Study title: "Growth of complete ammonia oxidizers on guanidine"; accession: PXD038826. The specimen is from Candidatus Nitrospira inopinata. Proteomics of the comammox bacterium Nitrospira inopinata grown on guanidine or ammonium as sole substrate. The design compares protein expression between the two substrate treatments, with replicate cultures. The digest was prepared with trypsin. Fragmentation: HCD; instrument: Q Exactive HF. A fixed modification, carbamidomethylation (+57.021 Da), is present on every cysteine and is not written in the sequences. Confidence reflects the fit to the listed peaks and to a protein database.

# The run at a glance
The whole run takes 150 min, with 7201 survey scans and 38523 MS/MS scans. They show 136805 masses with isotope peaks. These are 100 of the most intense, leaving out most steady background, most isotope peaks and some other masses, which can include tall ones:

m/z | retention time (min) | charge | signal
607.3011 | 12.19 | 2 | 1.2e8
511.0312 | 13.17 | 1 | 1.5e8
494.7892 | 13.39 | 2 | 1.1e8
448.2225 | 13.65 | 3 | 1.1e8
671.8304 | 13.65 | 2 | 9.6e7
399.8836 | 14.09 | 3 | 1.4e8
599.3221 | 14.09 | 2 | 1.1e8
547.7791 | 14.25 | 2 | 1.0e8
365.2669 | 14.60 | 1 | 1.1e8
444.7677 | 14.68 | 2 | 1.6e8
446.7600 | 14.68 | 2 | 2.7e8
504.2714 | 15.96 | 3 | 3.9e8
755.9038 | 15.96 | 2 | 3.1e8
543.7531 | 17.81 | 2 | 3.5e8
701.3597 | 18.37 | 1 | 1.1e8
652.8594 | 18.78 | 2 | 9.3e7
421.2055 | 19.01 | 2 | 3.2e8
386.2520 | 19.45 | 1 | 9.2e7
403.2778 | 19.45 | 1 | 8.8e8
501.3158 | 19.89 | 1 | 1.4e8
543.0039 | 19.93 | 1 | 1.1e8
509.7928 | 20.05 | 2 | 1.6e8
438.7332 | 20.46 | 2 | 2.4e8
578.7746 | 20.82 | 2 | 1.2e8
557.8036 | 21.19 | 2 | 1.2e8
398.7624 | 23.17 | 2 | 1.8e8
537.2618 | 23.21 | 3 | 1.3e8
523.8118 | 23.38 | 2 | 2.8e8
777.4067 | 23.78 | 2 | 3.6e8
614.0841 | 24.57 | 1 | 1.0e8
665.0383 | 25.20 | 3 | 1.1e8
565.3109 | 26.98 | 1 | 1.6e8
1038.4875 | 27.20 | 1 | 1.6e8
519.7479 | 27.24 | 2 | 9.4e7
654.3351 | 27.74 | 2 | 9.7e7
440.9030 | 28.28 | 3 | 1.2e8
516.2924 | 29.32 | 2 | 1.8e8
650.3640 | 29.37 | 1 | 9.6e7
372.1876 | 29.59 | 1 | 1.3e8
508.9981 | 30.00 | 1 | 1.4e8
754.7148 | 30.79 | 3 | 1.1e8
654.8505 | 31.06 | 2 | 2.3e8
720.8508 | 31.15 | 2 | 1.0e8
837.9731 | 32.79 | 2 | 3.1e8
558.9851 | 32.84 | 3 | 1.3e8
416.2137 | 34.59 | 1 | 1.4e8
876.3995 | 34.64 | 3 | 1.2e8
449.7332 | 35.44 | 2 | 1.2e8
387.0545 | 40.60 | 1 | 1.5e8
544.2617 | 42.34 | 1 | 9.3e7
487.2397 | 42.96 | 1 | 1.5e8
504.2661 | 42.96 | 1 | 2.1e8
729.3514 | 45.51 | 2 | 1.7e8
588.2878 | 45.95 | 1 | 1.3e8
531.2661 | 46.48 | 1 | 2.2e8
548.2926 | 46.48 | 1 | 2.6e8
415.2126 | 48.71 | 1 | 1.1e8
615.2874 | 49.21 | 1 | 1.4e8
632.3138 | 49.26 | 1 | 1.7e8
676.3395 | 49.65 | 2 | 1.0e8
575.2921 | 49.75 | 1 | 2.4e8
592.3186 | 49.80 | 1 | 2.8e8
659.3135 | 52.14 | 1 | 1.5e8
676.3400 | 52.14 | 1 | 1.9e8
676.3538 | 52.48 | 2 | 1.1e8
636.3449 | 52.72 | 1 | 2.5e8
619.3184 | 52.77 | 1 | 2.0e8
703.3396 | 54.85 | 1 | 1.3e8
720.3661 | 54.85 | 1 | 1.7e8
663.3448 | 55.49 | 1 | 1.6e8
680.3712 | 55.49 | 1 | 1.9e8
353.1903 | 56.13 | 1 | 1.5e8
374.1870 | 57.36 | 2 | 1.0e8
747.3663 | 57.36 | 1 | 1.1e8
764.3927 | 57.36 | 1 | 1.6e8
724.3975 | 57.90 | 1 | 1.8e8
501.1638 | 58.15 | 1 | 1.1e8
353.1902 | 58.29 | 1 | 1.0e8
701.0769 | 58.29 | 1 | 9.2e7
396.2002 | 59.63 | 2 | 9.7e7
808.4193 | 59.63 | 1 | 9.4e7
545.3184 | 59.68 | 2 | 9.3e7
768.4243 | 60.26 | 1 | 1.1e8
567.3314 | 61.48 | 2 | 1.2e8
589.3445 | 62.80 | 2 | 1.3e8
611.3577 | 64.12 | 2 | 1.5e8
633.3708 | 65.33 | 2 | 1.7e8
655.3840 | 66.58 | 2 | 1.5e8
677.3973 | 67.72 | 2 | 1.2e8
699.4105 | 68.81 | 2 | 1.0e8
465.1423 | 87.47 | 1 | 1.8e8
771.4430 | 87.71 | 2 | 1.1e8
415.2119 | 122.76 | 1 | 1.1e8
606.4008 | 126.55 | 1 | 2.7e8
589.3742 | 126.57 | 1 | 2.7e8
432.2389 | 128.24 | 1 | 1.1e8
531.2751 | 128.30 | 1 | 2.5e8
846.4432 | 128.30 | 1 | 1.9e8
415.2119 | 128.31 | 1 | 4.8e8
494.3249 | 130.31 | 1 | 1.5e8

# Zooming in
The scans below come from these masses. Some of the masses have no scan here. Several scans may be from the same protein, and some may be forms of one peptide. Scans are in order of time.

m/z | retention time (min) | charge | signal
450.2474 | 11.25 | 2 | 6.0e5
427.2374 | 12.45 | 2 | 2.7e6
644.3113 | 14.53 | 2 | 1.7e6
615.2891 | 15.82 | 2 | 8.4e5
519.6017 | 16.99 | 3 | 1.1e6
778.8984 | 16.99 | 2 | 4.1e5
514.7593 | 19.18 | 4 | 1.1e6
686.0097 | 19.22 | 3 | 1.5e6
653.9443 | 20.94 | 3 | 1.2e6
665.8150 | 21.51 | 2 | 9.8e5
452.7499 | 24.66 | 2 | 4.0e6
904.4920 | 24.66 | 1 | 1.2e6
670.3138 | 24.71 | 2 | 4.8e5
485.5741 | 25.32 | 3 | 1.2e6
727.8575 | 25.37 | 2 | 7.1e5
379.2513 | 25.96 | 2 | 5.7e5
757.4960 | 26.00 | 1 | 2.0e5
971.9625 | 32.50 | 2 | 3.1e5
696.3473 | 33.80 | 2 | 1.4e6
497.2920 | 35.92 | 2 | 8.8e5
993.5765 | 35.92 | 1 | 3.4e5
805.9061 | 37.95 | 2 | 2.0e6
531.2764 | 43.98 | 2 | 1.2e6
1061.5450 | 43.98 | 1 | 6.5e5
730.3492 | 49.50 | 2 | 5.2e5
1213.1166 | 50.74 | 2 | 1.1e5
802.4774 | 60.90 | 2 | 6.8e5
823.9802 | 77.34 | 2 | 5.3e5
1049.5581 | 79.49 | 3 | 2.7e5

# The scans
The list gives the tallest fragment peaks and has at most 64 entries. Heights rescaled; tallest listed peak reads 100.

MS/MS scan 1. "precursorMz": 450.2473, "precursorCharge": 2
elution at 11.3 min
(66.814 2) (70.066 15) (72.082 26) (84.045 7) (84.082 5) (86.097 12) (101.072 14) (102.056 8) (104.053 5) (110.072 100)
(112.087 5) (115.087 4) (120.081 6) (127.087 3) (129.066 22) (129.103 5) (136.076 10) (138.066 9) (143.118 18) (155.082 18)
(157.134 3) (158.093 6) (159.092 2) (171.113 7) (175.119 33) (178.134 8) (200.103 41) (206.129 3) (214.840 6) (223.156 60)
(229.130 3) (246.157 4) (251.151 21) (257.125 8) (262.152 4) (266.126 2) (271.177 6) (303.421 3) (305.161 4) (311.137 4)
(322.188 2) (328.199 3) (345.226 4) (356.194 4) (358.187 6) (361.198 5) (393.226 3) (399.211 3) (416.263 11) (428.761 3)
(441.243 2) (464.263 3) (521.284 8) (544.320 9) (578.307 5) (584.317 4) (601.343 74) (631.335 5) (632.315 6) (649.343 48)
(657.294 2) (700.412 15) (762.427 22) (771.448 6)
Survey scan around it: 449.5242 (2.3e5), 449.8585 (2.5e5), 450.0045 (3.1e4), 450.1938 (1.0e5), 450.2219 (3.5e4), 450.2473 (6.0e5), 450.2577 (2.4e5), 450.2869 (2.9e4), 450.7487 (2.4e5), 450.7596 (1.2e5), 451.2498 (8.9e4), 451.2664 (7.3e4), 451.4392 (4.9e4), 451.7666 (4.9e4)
First choice: HIQQAFR, firm, 99%
Peak labels:
- y1, 175.12
- y2, 322.19
- y3, 393.23
- y4, 521.28
- y5, 649.34
- y6, 762.43
- b2, 251.15
- b5, 578.31
- y1-17, 158.09
- y2-17, 305.16
- y5-17, 632.32
- b3-18, 361.20
- a2, 223.16
- precursor-18^2, 441.24
- QQ-28 internal, 229.13
- QQ internal, 257.13
- imm Q-17, 84.05
- imm L/I, 86.10
- imm Q, 101.07
- imm H, 110.07
- imm R-17, 112.09
- imm F, 120.08
Likely also present: GAAVGQAVAR [z=2] - b2 129.07, b3 200.10, y2 246.16, y3 345.23, b5 356.19, y4 416.26, y5 544.32, y6 601.34, y7 700.41, y8 771.45

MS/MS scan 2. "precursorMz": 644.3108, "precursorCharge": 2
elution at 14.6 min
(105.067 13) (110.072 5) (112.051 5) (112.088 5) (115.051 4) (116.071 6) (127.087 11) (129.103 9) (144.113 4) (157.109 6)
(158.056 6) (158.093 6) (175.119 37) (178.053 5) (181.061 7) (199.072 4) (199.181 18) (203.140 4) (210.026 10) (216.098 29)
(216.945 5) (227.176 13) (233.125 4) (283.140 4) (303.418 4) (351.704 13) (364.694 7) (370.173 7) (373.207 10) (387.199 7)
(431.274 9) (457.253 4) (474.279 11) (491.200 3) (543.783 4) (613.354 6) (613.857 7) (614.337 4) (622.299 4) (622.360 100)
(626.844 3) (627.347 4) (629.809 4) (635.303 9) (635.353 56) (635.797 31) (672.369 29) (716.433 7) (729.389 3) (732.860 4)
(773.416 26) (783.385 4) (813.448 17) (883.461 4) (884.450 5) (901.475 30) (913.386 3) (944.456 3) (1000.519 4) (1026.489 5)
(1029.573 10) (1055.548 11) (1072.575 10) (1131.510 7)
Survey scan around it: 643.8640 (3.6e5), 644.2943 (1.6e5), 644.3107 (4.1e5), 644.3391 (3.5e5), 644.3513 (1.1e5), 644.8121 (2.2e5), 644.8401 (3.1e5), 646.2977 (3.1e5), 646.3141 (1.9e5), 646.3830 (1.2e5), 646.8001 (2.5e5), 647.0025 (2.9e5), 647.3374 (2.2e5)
First choice: RSTSSFSCLSR, good, 90%
Peak labels:
- y1, 175.12
- y5, 622.30
- y10, 1131.51
- b8, 913.39
- y1-18, 157.11
- y1-17, 158.09
- precursor-18^2, 635.30
- precursor-17^2, 635.80
- imm R-17, 112.09

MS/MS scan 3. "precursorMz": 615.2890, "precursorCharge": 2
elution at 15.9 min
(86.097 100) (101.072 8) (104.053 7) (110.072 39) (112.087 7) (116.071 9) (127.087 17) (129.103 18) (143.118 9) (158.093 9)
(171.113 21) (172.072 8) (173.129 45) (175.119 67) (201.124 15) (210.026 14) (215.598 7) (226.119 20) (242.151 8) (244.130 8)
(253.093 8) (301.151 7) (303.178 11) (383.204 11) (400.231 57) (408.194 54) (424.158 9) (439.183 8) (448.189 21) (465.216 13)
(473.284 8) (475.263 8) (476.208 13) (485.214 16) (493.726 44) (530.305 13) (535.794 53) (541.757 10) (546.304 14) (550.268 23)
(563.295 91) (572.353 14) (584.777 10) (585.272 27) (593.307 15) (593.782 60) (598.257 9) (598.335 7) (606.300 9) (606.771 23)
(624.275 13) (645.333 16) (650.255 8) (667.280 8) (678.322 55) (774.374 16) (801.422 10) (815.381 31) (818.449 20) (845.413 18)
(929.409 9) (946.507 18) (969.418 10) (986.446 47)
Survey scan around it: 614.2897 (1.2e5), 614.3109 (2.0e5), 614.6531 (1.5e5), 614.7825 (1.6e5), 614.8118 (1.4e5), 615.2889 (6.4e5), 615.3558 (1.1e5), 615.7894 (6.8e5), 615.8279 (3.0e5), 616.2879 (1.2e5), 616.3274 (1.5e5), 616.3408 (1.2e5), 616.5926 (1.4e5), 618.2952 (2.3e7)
First choice: (carb)-SIGNHDYPQR, good, 90%
Peak labels:
- y1, 175.12
- y2, 303.18
- y3, 400.23
- y4, 563.30
- y5, 678.32
- y6, 815.38
- y6^2, 408.19
- y7^2, 465.22
- y8, 986.45
- y8^2, 493.73
- y9^2, 550.27
- b2, 244.13
- b3, 301.15
- b6, 667.28
- y1-17, 158.09
- y3-17, 383.20
- y8-17, 969.42
- y8-17^2, 485.21
- y9-17^2, 541.76
- b2-18, 226.12
- b6-17, 650.26
- precursor-17^2, 606.77
- IG-28 internal, 143.12
- IG internal, 171.11
- GN internal, 172.07
- HD internal, 253.09
- GNHD internal, 424.16
- imm L/I, 86.10
- imm Q, 101.07
- imm H, 110.07
- imm R-17, 112.09

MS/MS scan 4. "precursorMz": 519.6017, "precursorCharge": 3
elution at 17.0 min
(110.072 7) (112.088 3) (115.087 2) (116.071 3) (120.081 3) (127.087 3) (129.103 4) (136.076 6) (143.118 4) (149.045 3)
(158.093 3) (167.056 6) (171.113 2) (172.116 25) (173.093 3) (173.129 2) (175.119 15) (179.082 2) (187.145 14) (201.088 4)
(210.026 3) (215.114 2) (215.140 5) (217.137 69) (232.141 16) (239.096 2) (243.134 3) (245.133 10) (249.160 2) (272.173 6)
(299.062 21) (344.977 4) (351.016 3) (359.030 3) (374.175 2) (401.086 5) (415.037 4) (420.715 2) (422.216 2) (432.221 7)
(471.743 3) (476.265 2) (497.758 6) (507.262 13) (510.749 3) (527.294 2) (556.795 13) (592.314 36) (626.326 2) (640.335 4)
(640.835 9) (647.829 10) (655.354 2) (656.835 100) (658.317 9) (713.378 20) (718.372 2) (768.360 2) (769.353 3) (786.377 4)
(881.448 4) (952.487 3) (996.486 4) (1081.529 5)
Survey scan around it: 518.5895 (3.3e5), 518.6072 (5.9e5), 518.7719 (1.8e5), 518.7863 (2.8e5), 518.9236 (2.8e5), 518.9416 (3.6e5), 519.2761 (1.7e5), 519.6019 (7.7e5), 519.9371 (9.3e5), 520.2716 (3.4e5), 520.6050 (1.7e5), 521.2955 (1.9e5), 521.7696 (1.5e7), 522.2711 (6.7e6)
First choice: MIEAVARQPEAEGR, firm, 99%
Peak labels:
- y1, 175.12
- y2, 232.14
- y4, 432.22
- y6, 658.32
- y7, 786.38
- y8^2, 471.74
- y9^2, 507.26
- y10^2, 556.80
- y11^2, 592.31
- y12^2, 656.84
- y13^2, 713.38
- b2, 245.13
- b3, 374.18
- y1-17, 158.09
- y2-17, 215.11
- y7-18, 768.36
- y7-17, 769.35
- y9-17, 996.49
- y12-18^2, 647.83
- a2, 217.14
- AV-28 internal, 143.12
- AV internal, 171.11
- EA-28 internal, 173.09
- EA internal, 201.09
- IE-28 internal, 215.14
- IE internal, 243.13
- imm R-17, 112.09

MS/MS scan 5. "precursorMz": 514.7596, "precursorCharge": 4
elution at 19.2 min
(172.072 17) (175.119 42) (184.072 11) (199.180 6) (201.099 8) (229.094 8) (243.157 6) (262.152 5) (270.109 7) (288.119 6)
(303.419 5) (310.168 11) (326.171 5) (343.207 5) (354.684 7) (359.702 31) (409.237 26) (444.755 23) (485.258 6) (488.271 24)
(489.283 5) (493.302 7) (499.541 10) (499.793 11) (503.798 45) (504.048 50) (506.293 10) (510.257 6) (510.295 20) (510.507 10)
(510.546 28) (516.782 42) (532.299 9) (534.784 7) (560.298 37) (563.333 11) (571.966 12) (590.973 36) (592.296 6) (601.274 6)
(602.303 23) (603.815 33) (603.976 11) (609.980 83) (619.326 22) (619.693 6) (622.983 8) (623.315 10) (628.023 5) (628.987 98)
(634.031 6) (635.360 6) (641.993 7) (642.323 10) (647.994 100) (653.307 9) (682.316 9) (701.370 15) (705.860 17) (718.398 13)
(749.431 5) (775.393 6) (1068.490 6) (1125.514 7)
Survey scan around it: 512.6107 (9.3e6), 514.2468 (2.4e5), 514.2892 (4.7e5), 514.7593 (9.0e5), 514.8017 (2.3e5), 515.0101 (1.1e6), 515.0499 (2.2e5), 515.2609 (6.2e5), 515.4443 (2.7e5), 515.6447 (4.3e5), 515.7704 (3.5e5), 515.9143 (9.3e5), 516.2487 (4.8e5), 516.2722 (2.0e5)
First choice: GGGGGGFRGFSSGSAVVSGGSRR, firm, 99%
Peak labels:
- y1, 175.12
- y5, 532.30
- y6, 619.33
- y6^2, 310.17
- y7, 718.40
- y7^2, 359.70
- y8^2, 409.24
- y9^2, 444.76
- y10^2, 488.27
- y11^2, 516.78
- y12^2, 560.30
- y13^2, 603.82
- y15^2, 705.86
- y17^3, 571.97
- y18^3, 590.97
- y19^3, 609.98
- y20^3, 628.99
- y21^3, 647.99
- b3, 172.07
- b4, 229.09
- y6-17, 602.30
- y7-17, 701.37
- y16-17^2, 775.39
- a4, 201.10
- precursor-18^4, 510.26
- precursor-17^4, 510.51

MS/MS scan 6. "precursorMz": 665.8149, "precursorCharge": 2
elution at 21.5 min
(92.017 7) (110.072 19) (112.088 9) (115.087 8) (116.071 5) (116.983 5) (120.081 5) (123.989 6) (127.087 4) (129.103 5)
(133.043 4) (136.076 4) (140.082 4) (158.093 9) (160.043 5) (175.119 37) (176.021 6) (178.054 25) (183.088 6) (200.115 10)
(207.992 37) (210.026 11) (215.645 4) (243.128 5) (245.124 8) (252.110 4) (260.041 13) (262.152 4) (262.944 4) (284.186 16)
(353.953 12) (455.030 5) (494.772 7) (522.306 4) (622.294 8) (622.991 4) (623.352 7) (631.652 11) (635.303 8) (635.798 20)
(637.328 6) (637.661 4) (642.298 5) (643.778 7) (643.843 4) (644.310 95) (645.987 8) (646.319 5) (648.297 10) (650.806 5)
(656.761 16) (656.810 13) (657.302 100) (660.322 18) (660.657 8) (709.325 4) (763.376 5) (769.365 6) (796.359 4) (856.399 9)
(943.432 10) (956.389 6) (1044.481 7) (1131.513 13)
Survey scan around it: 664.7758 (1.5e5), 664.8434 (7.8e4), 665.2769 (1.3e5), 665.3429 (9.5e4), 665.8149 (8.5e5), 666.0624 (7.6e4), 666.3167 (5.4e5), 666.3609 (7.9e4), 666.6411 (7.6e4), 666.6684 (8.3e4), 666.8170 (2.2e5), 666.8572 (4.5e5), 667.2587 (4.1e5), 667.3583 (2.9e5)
Against scan 2, this peptide measures about 43.01 Da heavier. Recurring here: that scan's y1, y5 and y10. Moved by the same mass: that scan's b8 to 956.39.
First choice: (carb)-RSTSSFSCLSR, good, 85%
Peak labels:
- y1, 175.12
- y2, 262.15
- y5, 622.29
- y6, 769.37
- y7, 856.40
- y8, 943.43
- y9, 1044.48
- y10, 1131.51
- b1, 200.12
- b6, 709.33
- b7, 796.36
- b8, 956.39
- y1-17, 158.09
- y2-17, 245.12
- precursor-18^2, 656.81
- precursor-17^2, 657.30
- imm R-17, 112.09
- imm F, 120.08
- imm C(cam), 133.04

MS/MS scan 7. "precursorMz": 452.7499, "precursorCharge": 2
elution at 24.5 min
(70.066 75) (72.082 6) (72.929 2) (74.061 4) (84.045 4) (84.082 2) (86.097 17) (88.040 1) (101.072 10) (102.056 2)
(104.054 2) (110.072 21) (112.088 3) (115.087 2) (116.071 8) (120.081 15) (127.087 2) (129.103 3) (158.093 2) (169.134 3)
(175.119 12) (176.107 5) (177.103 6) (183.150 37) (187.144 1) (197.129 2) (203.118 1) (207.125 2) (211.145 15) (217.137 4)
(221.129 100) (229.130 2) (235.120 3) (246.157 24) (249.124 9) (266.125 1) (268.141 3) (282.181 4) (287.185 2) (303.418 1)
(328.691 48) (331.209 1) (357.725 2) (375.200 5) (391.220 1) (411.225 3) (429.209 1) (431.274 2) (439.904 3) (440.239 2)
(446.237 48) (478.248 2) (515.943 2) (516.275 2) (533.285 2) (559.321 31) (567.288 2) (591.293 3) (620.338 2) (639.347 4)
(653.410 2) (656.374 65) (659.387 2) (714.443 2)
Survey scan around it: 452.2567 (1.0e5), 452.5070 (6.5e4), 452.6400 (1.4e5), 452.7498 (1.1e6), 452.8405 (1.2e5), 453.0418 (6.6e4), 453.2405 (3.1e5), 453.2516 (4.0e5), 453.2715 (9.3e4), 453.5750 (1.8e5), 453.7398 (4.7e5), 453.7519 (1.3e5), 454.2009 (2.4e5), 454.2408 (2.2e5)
First choice: TFPLAEAR, firm, 99%
Peak labels:
- y1, 175.12
- y2, 246.16
- y3, 375.20
- y4, 446.24
- y5, 559.32
- y6, 656.37
- y6^2, 328.69
- b2, 249.12
- y1-17, 158.09
- y2-17, 229.13
- y4-17, 429.21
- y6-17, 639.35
- a1, 74.06
- a2, 221.13
- PL-28 internal, 183.15
- PL internal, 211.15
- PLA internal, 282.18
- PLAE internal, 411.23
- imm P, 70.07
- imm E-18, 84.05
- imm L/I, 86.10
- imm E, 102.06
- imm R-17, 112.09
- imm F, 120.08

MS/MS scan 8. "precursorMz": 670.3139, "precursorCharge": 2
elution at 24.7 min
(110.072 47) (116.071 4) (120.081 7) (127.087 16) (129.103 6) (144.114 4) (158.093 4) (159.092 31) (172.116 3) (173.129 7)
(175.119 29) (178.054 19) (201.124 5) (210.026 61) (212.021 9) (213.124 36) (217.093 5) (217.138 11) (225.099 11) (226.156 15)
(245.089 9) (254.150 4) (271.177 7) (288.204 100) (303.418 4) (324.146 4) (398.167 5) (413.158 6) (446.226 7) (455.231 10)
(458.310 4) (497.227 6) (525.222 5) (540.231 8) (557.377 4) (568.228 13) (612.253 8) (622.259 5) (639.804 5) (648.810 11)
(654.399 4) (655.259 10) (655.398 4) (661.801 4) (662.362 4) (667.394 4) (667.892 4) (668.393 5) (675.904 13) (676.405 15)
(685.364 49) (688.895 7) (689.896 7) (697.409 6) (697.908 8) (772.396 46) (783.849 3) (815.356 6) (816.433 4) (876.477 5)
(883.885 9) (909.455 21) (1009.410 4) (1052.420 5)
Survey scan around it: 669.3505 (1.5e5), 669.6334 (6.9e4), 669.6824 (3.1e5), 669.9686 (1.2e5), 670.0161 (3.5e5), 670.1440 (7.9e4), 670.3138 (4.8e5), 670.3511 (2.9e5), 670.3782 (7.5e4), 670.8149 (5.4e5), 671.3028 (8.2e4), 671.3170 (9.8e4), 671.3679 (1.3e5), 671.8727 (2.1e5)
First choice: (carb)-GGSWHSPANDIR, fair, 75%
Peak labels:
- y1, 175.12
- y2, 288.20
- y6, 685.36
- y7, 772.40
- y8, 909.46
- y8^2, 455.23
- b3, 245.09
- b5, 568.23
- b6, 655.26
- b10, 1052.42
- y1-17, 158.09
- y2-17, 271.18
- y8-18^2, 446.23
- b4-18, 413.16
- a3, 217.09
- a5, 540.23
- precursor-17^2, 661.80
- HS internal, 225.10
- WH internal, 324.15
- PAND internal, 398.17
- imm H, 110.07
- imm W, 159.09

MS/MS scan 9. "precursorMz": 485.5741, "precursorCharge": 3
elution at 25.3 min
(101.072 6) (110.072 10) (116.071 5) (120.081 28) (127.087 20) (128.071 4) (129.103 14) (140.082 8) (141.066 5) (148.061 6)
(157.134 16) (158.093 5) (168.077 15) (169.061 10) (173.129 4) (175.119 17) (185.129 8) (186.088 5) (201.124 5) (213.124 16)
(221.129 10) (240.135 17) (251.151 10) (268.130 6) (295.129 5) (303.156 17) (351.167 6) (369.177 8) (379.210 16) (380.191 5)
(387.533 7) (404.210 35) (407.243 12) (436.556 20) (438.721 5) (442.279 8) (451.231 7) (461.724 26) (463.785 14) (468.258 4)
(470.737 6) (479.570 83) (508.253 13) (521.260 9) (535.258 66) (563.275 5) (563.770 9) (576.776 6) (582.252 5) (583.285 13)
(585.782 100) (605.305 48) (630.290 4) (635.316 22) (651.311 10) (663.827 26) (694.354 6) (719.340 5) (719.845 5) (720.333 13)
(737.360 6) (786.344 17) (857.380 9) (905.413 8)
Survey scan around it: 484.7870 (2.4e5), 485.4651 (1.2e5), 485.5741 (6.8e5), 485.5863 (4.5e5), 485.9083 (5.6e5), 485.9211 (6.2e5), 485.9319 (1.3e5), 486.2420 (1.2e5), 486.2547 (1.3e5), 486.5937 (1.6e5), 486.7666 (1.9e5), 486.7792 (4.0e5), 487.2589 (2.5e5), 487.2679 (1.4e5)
First choice: QGVTFDRAERFE, firm, 99%
Peak labels:
- y1, 148.06
- y2, 295.13
- y3, 451.23
- y5, 651.31
- y6^2, 404.21
- y7^2, 461.72
- y8^2, 535.26
- y9^2, 585.78
- y10^2, 635.32
- y11^2, 663.83
- b2, 186.09
- y7-17, 905.41
- y9-18^2, 576.78
- b2-18, 168.08
- b2-17, 169.06
- b3-17, 268.13
- b4-17, 369.18
- b6-18, 630.29
- a1, 101.07
- a2, 158.09
- precursor-18^3, 479.57
- VT-28 internal, 173.13
- VT internal, 201.12
- imm F, 120.08

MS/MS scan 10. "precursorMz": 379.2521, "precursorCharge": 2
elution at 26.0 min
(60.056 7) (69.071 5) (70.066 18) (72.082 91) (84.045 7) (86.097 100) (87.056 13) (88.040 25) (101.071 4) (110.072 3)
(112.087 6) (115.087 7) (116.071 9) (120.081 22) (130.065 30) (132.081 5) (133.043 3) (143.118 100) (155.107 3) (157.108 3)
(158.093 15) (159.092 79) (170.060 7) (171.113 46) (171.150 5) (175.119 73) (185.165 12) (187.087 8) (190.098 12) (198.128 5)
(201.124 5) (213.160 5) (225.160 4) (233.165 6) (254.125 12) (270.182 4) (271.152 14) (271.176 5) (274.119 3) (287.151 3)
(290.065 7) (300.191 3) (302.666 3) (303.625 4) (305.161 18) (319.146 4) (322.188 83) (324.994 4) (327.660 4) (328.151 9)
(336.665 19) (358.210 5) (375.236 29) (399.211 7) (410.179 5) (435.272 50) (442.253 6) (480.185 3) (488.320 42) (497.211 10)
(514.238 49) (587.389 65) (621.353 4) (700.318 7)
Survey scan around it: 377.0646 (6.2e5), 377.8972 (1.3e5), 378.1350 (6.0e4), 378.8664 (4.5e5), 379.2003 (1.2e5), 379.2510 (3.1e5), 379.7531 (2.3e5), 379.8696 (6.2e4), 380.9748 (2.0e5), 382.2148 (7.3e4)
First choice: AVVLSLR, good, 95%
Peak labels:
- y1, 175.12
- y3, 375.24
- y4, 488.32
- y5, 587.39
- b2, 171.11
- b3, 270.18
- y1-18, 157.11
- y1-17, 158.09
- y2-17, 271.18
- y3-17, 358.21
- a2, 143.12
- VL-28 internal, 185.17
- LS internal, 201.12
- VL internal, 213.16
- VLS internal, 300.19
- imm V, 72.08
- imm L/I, 86.10
- imm R-17, 112.09

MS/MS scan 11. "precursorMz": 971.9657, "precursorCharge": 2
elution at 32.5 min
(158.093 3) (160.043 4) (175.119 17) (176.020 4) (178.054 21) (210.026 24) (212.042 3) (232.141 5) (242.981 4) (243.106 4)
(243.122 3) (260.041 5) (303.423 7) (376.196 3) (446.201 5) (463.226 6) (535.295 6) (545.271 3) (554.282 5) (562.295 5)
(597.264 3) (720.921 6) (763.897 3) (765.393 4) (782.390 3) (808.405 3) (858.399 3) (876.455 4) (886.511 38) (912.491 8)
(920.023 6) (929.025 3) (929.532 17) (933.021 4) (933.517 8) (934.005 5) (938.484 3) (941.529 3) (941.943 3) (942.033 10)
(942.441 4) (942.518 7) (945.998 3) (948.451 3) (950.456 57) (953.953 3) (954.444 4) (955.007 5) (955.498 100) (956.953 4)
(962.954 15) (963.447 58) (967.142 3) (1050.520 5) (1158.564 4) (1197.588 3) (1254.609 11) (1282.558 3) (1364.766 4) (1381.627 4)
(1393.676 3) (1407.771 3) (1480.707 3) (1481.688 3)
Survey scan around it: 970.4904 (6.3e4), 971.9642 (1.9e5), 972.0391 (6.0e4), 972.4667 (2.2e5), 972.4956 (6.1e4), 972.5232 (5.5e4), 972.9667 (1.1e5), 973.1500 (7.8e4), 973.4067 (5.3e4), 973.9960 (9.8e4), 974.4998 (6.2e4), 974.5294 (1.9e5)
First choice: (carb)-GGGGGGFRGFSSGSAVVSGGSR, speculative, 35%
Peak labels:
- y1, 175.12
- y4, 376.20
- y5, 463.23
- y6, 562.30
- y10, 876.46
- y12, 1050.52
- y13, 1197.59
- y14, 1254.61
- b15, 1282.56
- b16, 1381.63
- b17, 1480.71
- y1-17, 158.09
- y5-17, 446.20
- y6-17, 545.27
- y15-17, 1393.68
- b14-18^2, 597.26
- precursor-18^2, 962.95
- precursor-17^2, 963.45

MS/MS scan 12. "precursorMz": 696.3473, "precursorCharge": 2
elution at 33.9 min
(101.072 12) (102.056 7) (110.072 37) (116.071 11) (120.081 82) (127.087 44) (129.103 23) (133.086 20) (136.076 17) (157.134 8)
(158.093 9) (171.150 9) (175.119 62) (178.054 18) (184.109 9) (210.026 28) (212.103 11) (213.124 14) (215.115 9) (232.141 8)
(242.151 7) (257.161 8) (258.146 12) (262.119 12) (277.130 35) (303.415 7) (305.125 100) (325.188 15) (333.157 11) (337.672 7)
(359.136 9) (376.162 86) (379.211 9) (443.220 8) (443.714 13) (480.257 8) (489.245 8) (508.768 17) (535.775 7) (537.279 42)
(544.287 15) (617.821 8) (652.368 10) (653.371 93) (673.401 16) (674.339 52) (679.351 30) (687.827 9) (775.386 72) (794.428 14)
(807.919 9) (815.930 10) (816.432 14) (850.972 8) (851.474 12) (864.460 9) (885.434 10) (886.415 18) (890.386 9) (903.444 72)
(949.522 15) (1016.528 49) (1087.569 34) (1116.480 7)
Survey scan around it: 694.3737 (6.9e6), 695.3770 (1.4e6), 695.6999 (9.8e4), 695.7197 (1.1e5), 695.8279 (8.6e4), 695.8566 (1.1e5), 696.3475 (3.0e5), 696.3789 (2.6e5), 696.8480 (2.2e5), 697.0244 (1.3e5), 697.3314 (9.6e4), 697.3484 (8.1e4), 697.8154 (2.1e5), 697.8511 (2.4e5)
First choice: (carb)-GGFALQTHGTGFR, good, 85%
Peak labels:
- y1, 175.12
- y3, 379.21
- y4, 480.26
- y5, 537.28
- y6, 674.34
- y6^2, 337.67
- y7, 775.39
- y8, 903.44
- y9, 1016.53
- y9^2, 508.77
- y10, 1087.57
- y10^2, 544.29
- y11^2, 617.82
- b3, 305.13
- b4, 376.16
- b5, 489.25
- y1-17, 158.09
- y8-18, 885.43
- y8-17, 886.42
- y8-18^2, 443.22
- y8-17^2, 443.71
- y10-17^2, 535.78
- a3, 277.13
- precursor-17^2, 687.83
- LQ internal, 242.15
- imm Q, 101.07
- imm H, 110.07
- imm F, 120.08

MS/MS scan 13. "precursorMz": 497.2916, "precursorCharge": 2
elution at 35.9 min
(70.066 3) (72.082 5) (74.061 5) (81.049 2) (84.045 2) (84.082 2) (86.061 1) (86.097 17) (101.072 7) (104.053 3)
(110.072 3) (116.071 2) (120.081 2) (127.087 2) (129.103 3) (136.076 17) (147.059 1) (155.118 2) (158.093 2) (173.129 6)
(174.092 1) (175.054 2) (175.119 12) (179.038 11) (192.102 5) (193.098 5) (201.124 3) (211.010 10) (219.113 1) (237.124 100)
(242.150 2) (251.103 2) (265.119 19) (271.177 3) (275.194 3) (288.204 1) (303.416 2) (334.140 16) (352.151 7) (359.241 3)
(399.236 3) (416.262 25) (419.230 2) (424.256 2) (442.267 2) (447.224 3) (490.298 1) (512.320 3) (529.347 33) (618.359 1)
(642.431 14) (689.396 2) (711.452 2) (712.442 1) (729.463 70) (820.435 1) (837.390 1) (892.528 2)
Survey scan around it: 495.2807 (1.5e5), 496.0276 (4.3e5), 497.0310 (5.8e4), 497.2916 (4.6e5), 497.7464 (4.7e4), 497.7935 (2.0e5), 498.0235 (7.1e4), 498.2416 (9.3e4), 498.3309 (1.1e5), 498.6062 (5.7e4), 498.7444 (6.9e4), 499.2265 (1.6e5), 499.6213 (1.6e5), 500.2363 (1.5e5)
First choice: TYSIIGAIR, firm, 99%
Peak labels:
- y1, 175.12
- y2, 288.20
- y3, 359.24
- y4, 416.26
- y5, 529.35
- y6, 642.43
- y7, 729.46
- y8, 892.53
- b2, 265.12
- b3, 352.15
- y1-17, 158.09
- y2-17, 271.18
- y4-17, 399.24
- y5-17, 512.32
- y7-18, 711.45
- y7-17, 712.44
- b3-18, 334.14
- b4-18, 447.22
- a1, 74.06
- a2, 237.12
- SI-28 internal, 173.13
- SI internal, 201.12
- IGA internal, 242.15
- YS internal, 251.10
- imm L/I, 86.10
- imm Y, 136.08

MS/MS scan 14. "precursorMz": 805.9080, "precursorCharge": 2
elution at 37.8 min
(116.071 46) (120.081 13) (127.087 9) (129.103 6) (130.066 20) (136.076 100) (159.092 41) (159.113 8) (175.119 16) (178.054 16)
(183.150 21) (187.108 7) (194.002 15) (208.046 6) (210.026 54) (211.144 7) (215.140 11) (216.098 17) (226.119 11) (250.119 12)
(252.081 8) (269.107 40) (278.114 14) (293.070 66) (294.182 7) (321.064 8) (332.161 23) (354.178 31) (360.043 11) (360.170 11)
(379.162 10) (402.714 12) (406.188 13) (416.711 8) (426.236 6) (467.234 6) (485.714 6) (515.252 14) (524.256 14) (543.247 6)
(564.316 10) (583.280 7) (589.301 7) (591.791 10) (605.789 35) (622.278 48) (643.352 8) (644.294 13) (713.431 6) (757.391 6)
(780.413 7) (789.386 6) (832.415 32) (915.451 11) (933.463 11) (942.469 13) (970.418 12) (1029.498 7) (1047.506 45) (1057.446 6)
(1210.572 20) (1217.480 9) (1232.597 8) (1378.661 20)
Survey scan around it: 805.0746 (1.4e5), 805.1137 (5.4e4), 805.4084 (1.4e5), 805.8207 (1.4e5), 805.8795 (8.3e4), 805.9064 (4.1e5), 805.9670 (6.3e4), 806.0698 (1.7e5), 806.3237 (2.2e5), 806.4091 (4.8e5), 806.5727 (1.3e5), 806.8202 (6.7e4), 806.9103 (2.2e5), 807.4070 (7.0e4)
First choice: MHPQQPITNYVSVP, firm, 99%
Peak labels:
- y1, 116.07
- y2, 215.14
- b2, 269.11
- b5, 622.28
- b7, 832.42
- b7^2, 416.71
- b8, 933.46
- b8^2, 467.23
- b9, 1047.51
- b9^2, 524.26
- b10, 1210.57
- b10^2, 605.79
- b8-18, 915.45
- b9-18, 1029.50
- b9-18^2, 515.25
- b12-18, 1378.66
- VS-28 internal, 159.11
- PI-28 internal, 183.15
- VS internal, 187.11
- PI internal, 211.14
- TN internal, 216.10
- PQ internal, 226.12
- NY-28 internal, 250.12
- NY internal, 278.11
- PQQ internal, 354.18
- TNY internal, 379.16
- PITN internal, 426.24
- PQQPI internal, 564.32
- PITNY internal, 589.30
- imm Y, 136.08

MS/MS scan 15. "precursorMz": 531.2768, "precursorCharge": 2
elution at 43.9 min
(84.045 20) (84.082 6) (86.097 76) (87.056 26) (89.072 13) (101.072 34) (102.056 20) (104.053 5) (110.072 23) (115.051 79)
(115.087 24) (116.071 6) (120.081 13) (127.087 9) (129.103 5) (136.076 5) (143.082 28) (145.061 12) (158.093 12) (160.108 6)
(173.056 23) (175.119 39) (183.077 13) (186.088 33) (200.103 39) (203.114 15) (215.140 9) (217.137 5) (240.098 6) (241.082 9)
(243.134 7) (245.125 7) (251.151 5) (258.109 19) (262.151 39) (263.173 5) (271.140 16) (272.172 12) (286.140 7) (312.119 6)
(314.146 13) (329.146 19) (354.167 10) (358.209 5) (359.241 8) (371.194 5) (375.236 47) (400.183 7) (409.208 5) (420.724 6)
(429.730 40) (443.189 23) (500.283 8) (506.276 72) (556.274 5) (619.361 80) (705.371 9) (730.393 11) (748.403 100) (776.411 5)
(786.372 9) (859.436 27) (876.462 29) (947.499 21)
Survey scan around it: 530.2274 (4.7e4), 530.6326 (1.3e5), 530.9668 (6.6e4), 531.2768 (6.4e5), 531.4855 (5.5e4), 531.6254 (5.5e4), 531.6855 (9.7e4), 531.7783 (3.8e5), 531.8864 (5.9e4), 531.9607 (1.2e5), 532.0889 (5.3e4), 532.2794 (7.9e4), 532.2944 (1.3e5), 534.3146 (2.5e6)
First choice: (carb)-AAQELMLSR, good, 90%
Peak labels:
- y1, 175.12
- y2, 262.15
- y3, 375.24
- y4, 506.28
- y5, 619.36
- y6, 748.40
- y7, 876.46
- y8, 947.50
- b1, 115.05
- b2, 186.09
- b3, 314.15
- b4, 443.19
- b5, 556.27
- y2-17, 245.13
- y3-17, 358.21
- y6-18, 730.39
- y7-17, 859.44
- y7-18^2, 429.73
- a1, 87.06
- a2, 158.09
- AQ internal, 200.10
- EL-28 internal, 215.14
- QE-18 internal, 240.10
- EL internal, 243.13
- QE internal, 258.11
- AQE internal, 329.15
- QEL internal, 371.19
- imm E-18, 84.05
- imm L/I, 86.10
- imm Q, 101.07
- imm E, 102.06
- imm M, 104.05

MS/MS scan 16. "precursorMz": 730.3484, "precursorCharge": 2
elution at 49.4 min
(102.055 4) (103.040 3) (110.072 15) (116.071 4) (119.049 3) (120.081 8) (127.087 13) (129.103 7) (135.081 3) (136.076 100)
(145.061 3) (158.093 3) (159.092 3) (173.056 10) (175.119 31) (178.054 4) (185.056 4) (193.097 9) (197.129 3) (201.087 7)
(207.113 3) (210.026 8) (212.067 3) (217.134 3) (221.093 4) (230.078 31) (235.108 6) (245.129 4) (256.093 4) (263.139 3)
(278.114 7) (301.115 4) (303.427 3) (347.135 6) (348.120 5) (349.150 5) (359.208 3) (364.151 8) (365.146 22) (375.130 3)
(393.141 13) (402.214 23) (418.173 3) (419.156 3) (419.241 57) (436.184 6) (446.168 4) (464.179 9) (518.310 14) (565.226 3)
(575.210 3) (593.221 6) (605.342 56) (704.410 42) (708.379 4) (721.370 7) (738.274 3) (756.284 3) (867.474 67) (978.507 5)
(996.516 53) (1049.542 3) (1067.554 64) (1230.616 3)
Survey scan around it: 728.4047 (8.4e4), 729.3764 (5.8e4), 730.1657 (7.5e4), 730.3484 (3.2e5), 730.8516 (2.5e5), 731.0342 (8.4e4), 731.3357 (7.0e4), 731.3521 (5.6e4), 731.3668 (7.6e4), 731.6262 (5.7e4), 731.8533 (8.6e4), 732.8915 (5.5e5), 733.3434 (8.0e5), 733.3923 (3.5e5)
First choice: DGGYAEYVSVPFR, firm, 99%
Peak labels:
- y1, 175.12
- y3, 419.24
- y4, 518.31
- y5, 605.34
- y6, 704.41
- y7, 867.47
- y8, 996.52
- y9, 1067.55
- y10, 1230.62
- b2, 173.06
- b3, 230.08
- b4, 393.14
- b5, 464.18
- b6, 593.22
- b7, 756.28
- y1-17, 158.09
- y3-17, 402.21
- y8-18, 978.51
- y9-18, 1049.54
- b3-18, 212.07
- b4-18, 375.13
- b5-18, 446.17
- b6-18, 575.21
- b7-18, 738.27
- a2, 145.06
- a4, 365.15
- a5, 436.18
- a6, 565.23
- GY-28 internal, 193.10
- VP internal, 197.13
- AE internal, 201.09
- YA-28 internal, 207.11
- PF-28 internal, 217.13
- GY internal, 221.09
- YA internal, 235.11
- PF internal, 245.13
- YV internal, 263.14
- GGY internal, 278.11
- GGYA internal, 349.15
- YAE internal, 364.15
- imm E, 102.06
- imm F, 120.08
- imm Y, 136.08

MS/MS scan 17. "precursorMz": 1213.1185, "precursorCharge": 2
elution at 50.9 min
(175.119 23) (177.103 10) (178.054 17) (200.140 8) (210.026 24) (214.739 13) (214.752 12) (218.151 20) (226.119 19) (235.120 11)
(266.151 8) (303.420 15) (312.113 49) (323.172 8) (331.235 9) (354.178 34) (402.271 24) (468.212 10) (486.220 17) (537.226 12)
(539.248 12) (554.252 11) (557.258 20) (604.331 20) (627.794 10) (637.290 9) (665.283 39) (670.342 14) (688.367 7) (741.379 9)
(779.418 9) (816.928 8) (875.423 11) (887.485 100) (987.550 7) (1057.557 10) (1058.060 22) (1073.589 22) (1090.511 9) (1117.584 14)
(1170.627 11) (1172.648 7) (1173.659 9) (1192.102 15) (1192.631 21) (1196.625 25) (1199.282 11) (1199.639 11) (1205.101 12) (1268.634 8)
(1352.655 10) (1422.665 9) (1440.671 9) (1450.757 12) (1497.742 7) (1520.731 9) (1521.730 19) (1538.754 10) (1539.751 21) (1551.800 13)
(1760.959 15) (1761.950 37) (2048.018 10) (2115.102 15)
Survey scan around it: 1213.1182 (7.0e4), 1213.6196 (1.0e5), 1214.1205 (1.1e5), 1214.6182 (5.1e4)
First choice: (carb)-MHPQQPITNYVSVPSVSDAIAK, fair, 75%
Peak labels:
- y2, 218.15
- y3, 331.24
- y4, 402.27
- y6, 604.33
- y9, 887.49
- y11, 1073.59
- y12, 1172.65
- y17, 1760.96
- y20^2, 1057.56
- b2, 312.11
- b4, 537.23
- b5, 665.28
- b7, 875.42
- b9, 1090.51
- b11, 1352.66
- b13, 1538.75
- y2-18, 200.14
- y21-17^2, 1117.58
- b12-17, 1422.67
- b13-18, 1520.73
- b13-17, 1521.73
- a5, 637.29
- PQ internal, 226.12
- HP internal, 235.12
- PQQ internal, 354.18
- PSVSD internal, 486.22
- PSVSDA internal, 557.26
- PITNYV internal, 688.37
- y20^2 iso1, 1058.06
- y12 iso1, 1173.66

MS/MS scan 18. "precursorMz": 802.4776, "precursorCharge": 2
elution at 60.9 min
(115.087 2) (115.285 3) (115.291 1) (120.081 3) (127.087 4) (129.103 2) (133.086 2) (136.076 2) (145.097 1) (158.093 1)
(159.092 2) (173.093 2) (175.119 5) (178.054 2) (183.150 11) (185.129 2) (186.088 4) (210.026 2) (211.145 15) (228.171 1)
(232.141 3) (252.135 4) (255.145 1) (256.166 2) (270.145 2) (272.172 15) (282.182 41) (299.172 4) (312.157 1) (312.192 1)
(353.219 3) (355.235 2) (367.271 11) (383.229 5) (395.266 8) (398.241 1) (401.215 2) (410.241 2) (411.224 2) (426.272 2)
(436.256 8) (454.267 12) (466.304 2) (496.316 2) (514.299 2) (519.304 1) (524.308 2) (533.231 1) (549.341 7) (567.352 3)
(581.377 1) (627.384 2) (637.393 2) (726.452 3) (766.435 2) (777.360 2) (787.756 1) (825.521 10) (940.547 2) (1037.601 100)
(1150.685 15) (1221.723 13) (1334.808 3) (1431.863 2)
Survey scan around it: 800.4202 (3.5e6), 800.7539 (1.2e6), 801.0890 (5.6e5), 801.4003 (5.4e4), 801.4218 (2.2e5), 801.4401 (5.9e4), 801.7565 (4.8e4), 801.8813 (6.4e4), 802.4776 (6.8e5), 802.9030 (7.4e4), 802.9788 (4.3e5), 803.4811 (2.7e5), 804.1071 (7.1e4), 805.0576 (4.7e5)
First choice: ATPLAIPDVVLLEPR, firm, 99%
Peak labels:
- y1, 175.12
- y2, 272.17
- y3, 401.22
- y4, 514.30
- y5, 627.38
- y6, 726.45
- y7, 825.52
- y8, 940.55
- y9, 1037.60
- y9^2, 519.30
- y10, 1150.69
- y11, 1221.72
- y12, 1334.81
- y13, 1431.86
- b2, 173.09
- b3, 270.15
- b4, 383.23
- b5, 454.27
- b6, 567.35
- y1-17, 158.09
- y2-17, 255.15
- b3-18, 252.14
- b5-18, 436.26
- b6-18, 549.34
- a2, 145.10
- a4, 355.24
- a5, 426.27
- PL-28 internal, 183.15
- LA internal, 185.13
- PL internal, 211.15
- PLA internal, 282.18
- PDV internal, 312.16
- TPL internal, 312.19
- PLAI internal, 395.27
- PDVV internal, 411.22
- PDVVL internal, 524.31
- PDVVLL internal, 637.39

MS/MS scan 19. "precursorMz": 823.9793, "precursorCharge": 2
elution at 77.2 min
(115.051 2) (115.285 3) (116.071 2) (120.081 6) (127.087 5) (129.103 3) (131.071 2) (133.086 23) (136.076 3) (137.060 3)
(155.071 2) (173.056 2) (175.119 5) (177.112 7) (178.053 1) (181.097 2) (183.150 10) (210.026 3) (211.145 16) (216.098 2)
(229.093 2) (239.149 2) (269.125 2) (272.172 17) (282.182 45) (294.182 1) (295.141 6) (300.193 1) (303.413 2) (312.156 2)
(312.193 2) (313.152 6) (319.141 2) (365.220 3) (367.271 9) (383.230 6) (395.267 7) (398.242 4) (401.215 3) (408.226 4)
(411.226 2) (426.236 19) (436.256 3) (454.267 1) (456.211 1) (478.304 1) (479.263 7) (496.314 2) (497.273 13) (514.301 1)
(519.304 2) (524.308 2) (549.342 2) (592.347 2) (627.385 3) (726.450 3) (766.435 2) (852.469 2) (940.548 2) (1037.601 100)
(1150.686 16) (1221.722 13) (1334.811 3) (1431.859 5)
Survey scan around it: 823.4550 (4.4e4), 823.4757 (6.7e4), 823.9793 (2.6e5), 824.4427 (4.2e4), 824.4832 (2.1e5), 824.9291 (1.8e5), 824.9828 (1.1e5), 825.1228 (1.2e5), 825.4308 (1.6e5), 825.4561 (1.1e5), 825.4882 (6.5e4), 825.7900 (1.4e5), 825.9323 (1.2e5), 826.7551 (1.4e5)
Against scan 18, this peptide measures about 43.00 Da heavier. Recurring here: scan 18's y6, y8, y9, y9^2, y10, y11, y12 and y13. Moved by the same mass: that scan's b2 to 216.10, b3 to 313.15, b4 to 426.24, b5 to 497.27.
First choice: (carb)-ATPLAIPDVVLLEPR, good, 85%
Peak labels:
- y1, 175.12
- y2, 272.17
- y3, 401.22
- y4, 514.30
- y5, 627.39
- y6, 726.45
- y8, 940.55
- y9, 1037.60
- y9^2, 519.30
- y10, 1150.69
- y11, 1221.72
- y12, 1334.81
- y13, 1431.86
- b1, 115.05
- b2, 216.10
- b3, 313.15
- b4, 426.24
- b5, 497.27
- b3-18, 295.14
- b4-18, 408.23
- b5-18, 479.26
- b6-18, 592.35
- a4, 398.24
- PL-28 internal, 183.15
- PL internal, 211.15
- PLA internal, 282.18
- TPL-18 internal, 294.18
- PDV internal, 312.16
- TPL internal, 312.19
- TPLA internal, 383.23
- PLAI internal, 395.27
- PDVV internal, 411.23
- PDVVL internal, 524.31

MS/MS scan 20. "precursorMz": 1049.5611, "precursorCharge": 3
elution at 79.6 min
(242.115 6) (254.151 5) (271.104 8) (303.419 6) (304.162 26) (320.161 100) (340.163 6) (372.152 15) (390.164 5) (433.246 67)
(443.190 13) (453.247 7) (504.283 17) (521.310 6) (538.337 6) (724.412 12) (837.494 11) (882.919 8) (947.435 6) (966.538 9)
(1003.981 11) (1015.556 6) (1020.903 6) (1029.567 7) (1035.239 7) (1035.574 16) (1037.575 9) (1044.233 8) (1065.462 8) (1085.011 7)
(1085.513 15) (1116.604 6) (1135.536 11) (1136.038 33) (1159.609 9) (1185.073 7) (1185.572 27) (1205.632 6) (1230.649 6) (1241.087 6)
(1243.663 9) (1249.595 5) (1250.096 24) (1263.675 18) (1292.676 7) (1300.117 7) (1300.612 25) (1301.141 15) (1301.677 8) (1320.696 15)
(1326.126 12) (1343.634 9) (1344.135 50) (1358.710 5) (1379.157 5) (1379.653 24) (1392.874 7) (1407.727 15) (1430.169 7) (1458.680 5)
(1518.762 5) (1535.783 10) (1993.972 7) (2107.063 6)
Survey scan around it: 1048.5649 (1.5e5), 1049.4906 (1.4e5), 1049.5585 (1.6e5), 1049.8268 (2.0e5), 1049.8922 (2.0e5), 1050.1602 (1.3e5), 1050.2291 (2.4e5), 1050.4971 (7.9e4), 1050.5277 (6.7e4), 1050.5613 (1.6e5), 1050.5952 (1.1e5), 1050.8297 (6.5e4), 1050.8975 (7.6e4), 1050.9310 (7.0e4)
First choice: unknown

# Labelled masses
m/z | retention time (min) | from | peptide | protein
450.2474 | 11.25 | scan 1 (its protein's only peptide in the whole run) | HIQQAFR | Uncharacterized protein (A0A0S4KWG6) (rests on one peptide)
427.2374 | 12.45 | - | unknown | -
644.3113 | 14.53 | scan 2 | RSTSSFSCLSR | KRT2 of Homo sapiens (or a close relative), a contaminant
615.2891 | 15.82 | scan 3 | (carb)-SIGNHDYPQR | cas3
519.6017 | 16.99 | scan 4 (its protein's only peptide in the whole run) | MIEAVARQPEAEGR | atpE (rests on one peptide)
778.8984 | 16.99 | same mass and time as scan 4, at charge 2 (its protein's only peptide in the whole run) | MIEAVARQPEAEGR | atpE (rests on one peptide)
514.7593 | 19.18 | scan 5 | GGGGGGFRGFSSGSAVVSGGSRR | KRT2 of Homo sapiens (or a close relative), a contaminant
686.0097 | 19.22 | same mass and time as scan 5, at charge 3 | GGGGGGFRGFSSGSAVVSGGSRR | KRT2 of Homo sapiens (or a close relative), a contaminant
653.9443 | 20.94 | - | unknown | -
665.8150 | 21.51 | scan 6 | (carb)-RSTSSFSCLSR | KRT2 of Homo sapiens (or a close relative), a contaminant
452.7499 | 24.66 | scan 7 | TFPLAEAR | Putative NAD-dependent alcohol dehydrogenase (A0A0S4KXH7)
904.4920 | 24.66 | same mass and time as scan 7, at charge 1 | TFPLAEAR | Putative NAD-dependent alcohol dehydrogenase (A0A0S4KXH7)
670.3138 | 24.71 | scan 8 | (carb)-GGSWHSPANDIR (uncertain) | Sulfatase-modifying factor enzyme-like domain-containing protein (A0A0S4KSF3), if the peptide is right
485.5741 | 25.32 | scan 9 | QGVTFDRAERFE | rmlC
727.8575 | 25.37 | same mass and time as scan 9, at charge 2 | QGVTFDRAERFE | rmlC
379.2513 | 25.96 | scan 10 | AVVLSLR | cas3
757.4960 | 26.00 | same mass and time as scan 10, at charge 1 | AVVLSLR | cas3
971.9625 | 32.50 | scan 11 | (carb)-GGGGGGFRGFSSGSAVVSGGSR (only a guess) | KRT2 of Homo sapiens (or a close relative), a contaminant, if the peptide is right
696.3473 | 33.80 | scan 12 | (carb)-GGFALQTHGTGFR | Sulfatase-modifying factor enzyme-like domain-containing protein (A0A0S4KSF3)
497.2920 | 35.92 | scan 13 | TYSIIGAIR | Putative NAD-dependent alcohol dehydrogenase (A0A0S4KXH7)
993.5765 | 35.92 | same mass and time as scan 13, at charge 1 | TYSIIGAIR | Putative NAD-dependent alcohol dehydrogenase (A0A0S4KXH7)
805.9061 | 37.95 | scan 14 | MHPQQPITNYVSVP | Glyoxalase/Bleomycin resistance-like N-terminal domain-containing protein (A0A0S4KT75)
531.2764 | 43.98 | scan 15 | (carb)-AAQELMLSR | Putative NAD-dependent alcohol dehydrogenase (A0A0S4KXH7)
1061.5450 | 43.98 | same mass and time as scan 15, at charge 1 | (carb)-AAQELMLSR | Putative NAD-dependent alcohol dehydrogenase (A0A0S4KXH7)
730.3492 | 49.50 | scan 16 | DGGYAEYVSVPFR | Putative NAD-dependent alcohol dehydrogenase (A0A0S4KXH7)
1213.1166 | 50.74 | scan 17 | (carb)-MHPQQPITNYVSVPSVSDAIAK (uncertain) | Glyoxalase/Bleomycin resistance-like N-terminal domain-containing protein (A0A0S4KT75), if the peptide is right
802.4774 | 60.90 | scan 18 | ATPLAIPDVVLLEPR | rmlC
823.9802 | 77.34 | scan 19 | (carb)-ATPLAIPDVVLLEPR | rmlC
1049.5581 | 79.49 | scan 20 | unknown | -

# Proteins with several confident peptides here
- Scans 2, 5 and 6: 2 peptides of Keratin, type II cytoskeletal 2 epidermal (KRT2, P35908, Homo sapiens), a common contaminant. These scans cover residues 13-45 of its 639 residues. Scan 11 may belong here too.
- Scans 3 and 10: 2 peptides of CRISPR-associated helicase Cas3 (cas3, A0A0S4KWB8, Candidatus Nitrospira). These scans cover residues 107-113 and 752-761 of its 885 residues.
- Scans 7, 13, 15 and 16: 4 peptides of Putative NAD-dependent alcohol dehydrogenase (NITINOP_2908, A0A0S4KXH7, Candidatus Nitrospira). These scans cover residues 109-130 and 316-332 of its 342 residues.
- Scans 9, 18 and 19: 2 peptides of dTDP-4-dehydrorhamnose 3,5-epimerase (rmlC, A0A0S4L240, Candidatus Nitrospira). These scans cover residues 3-17 and 170-181 of its 181 residues.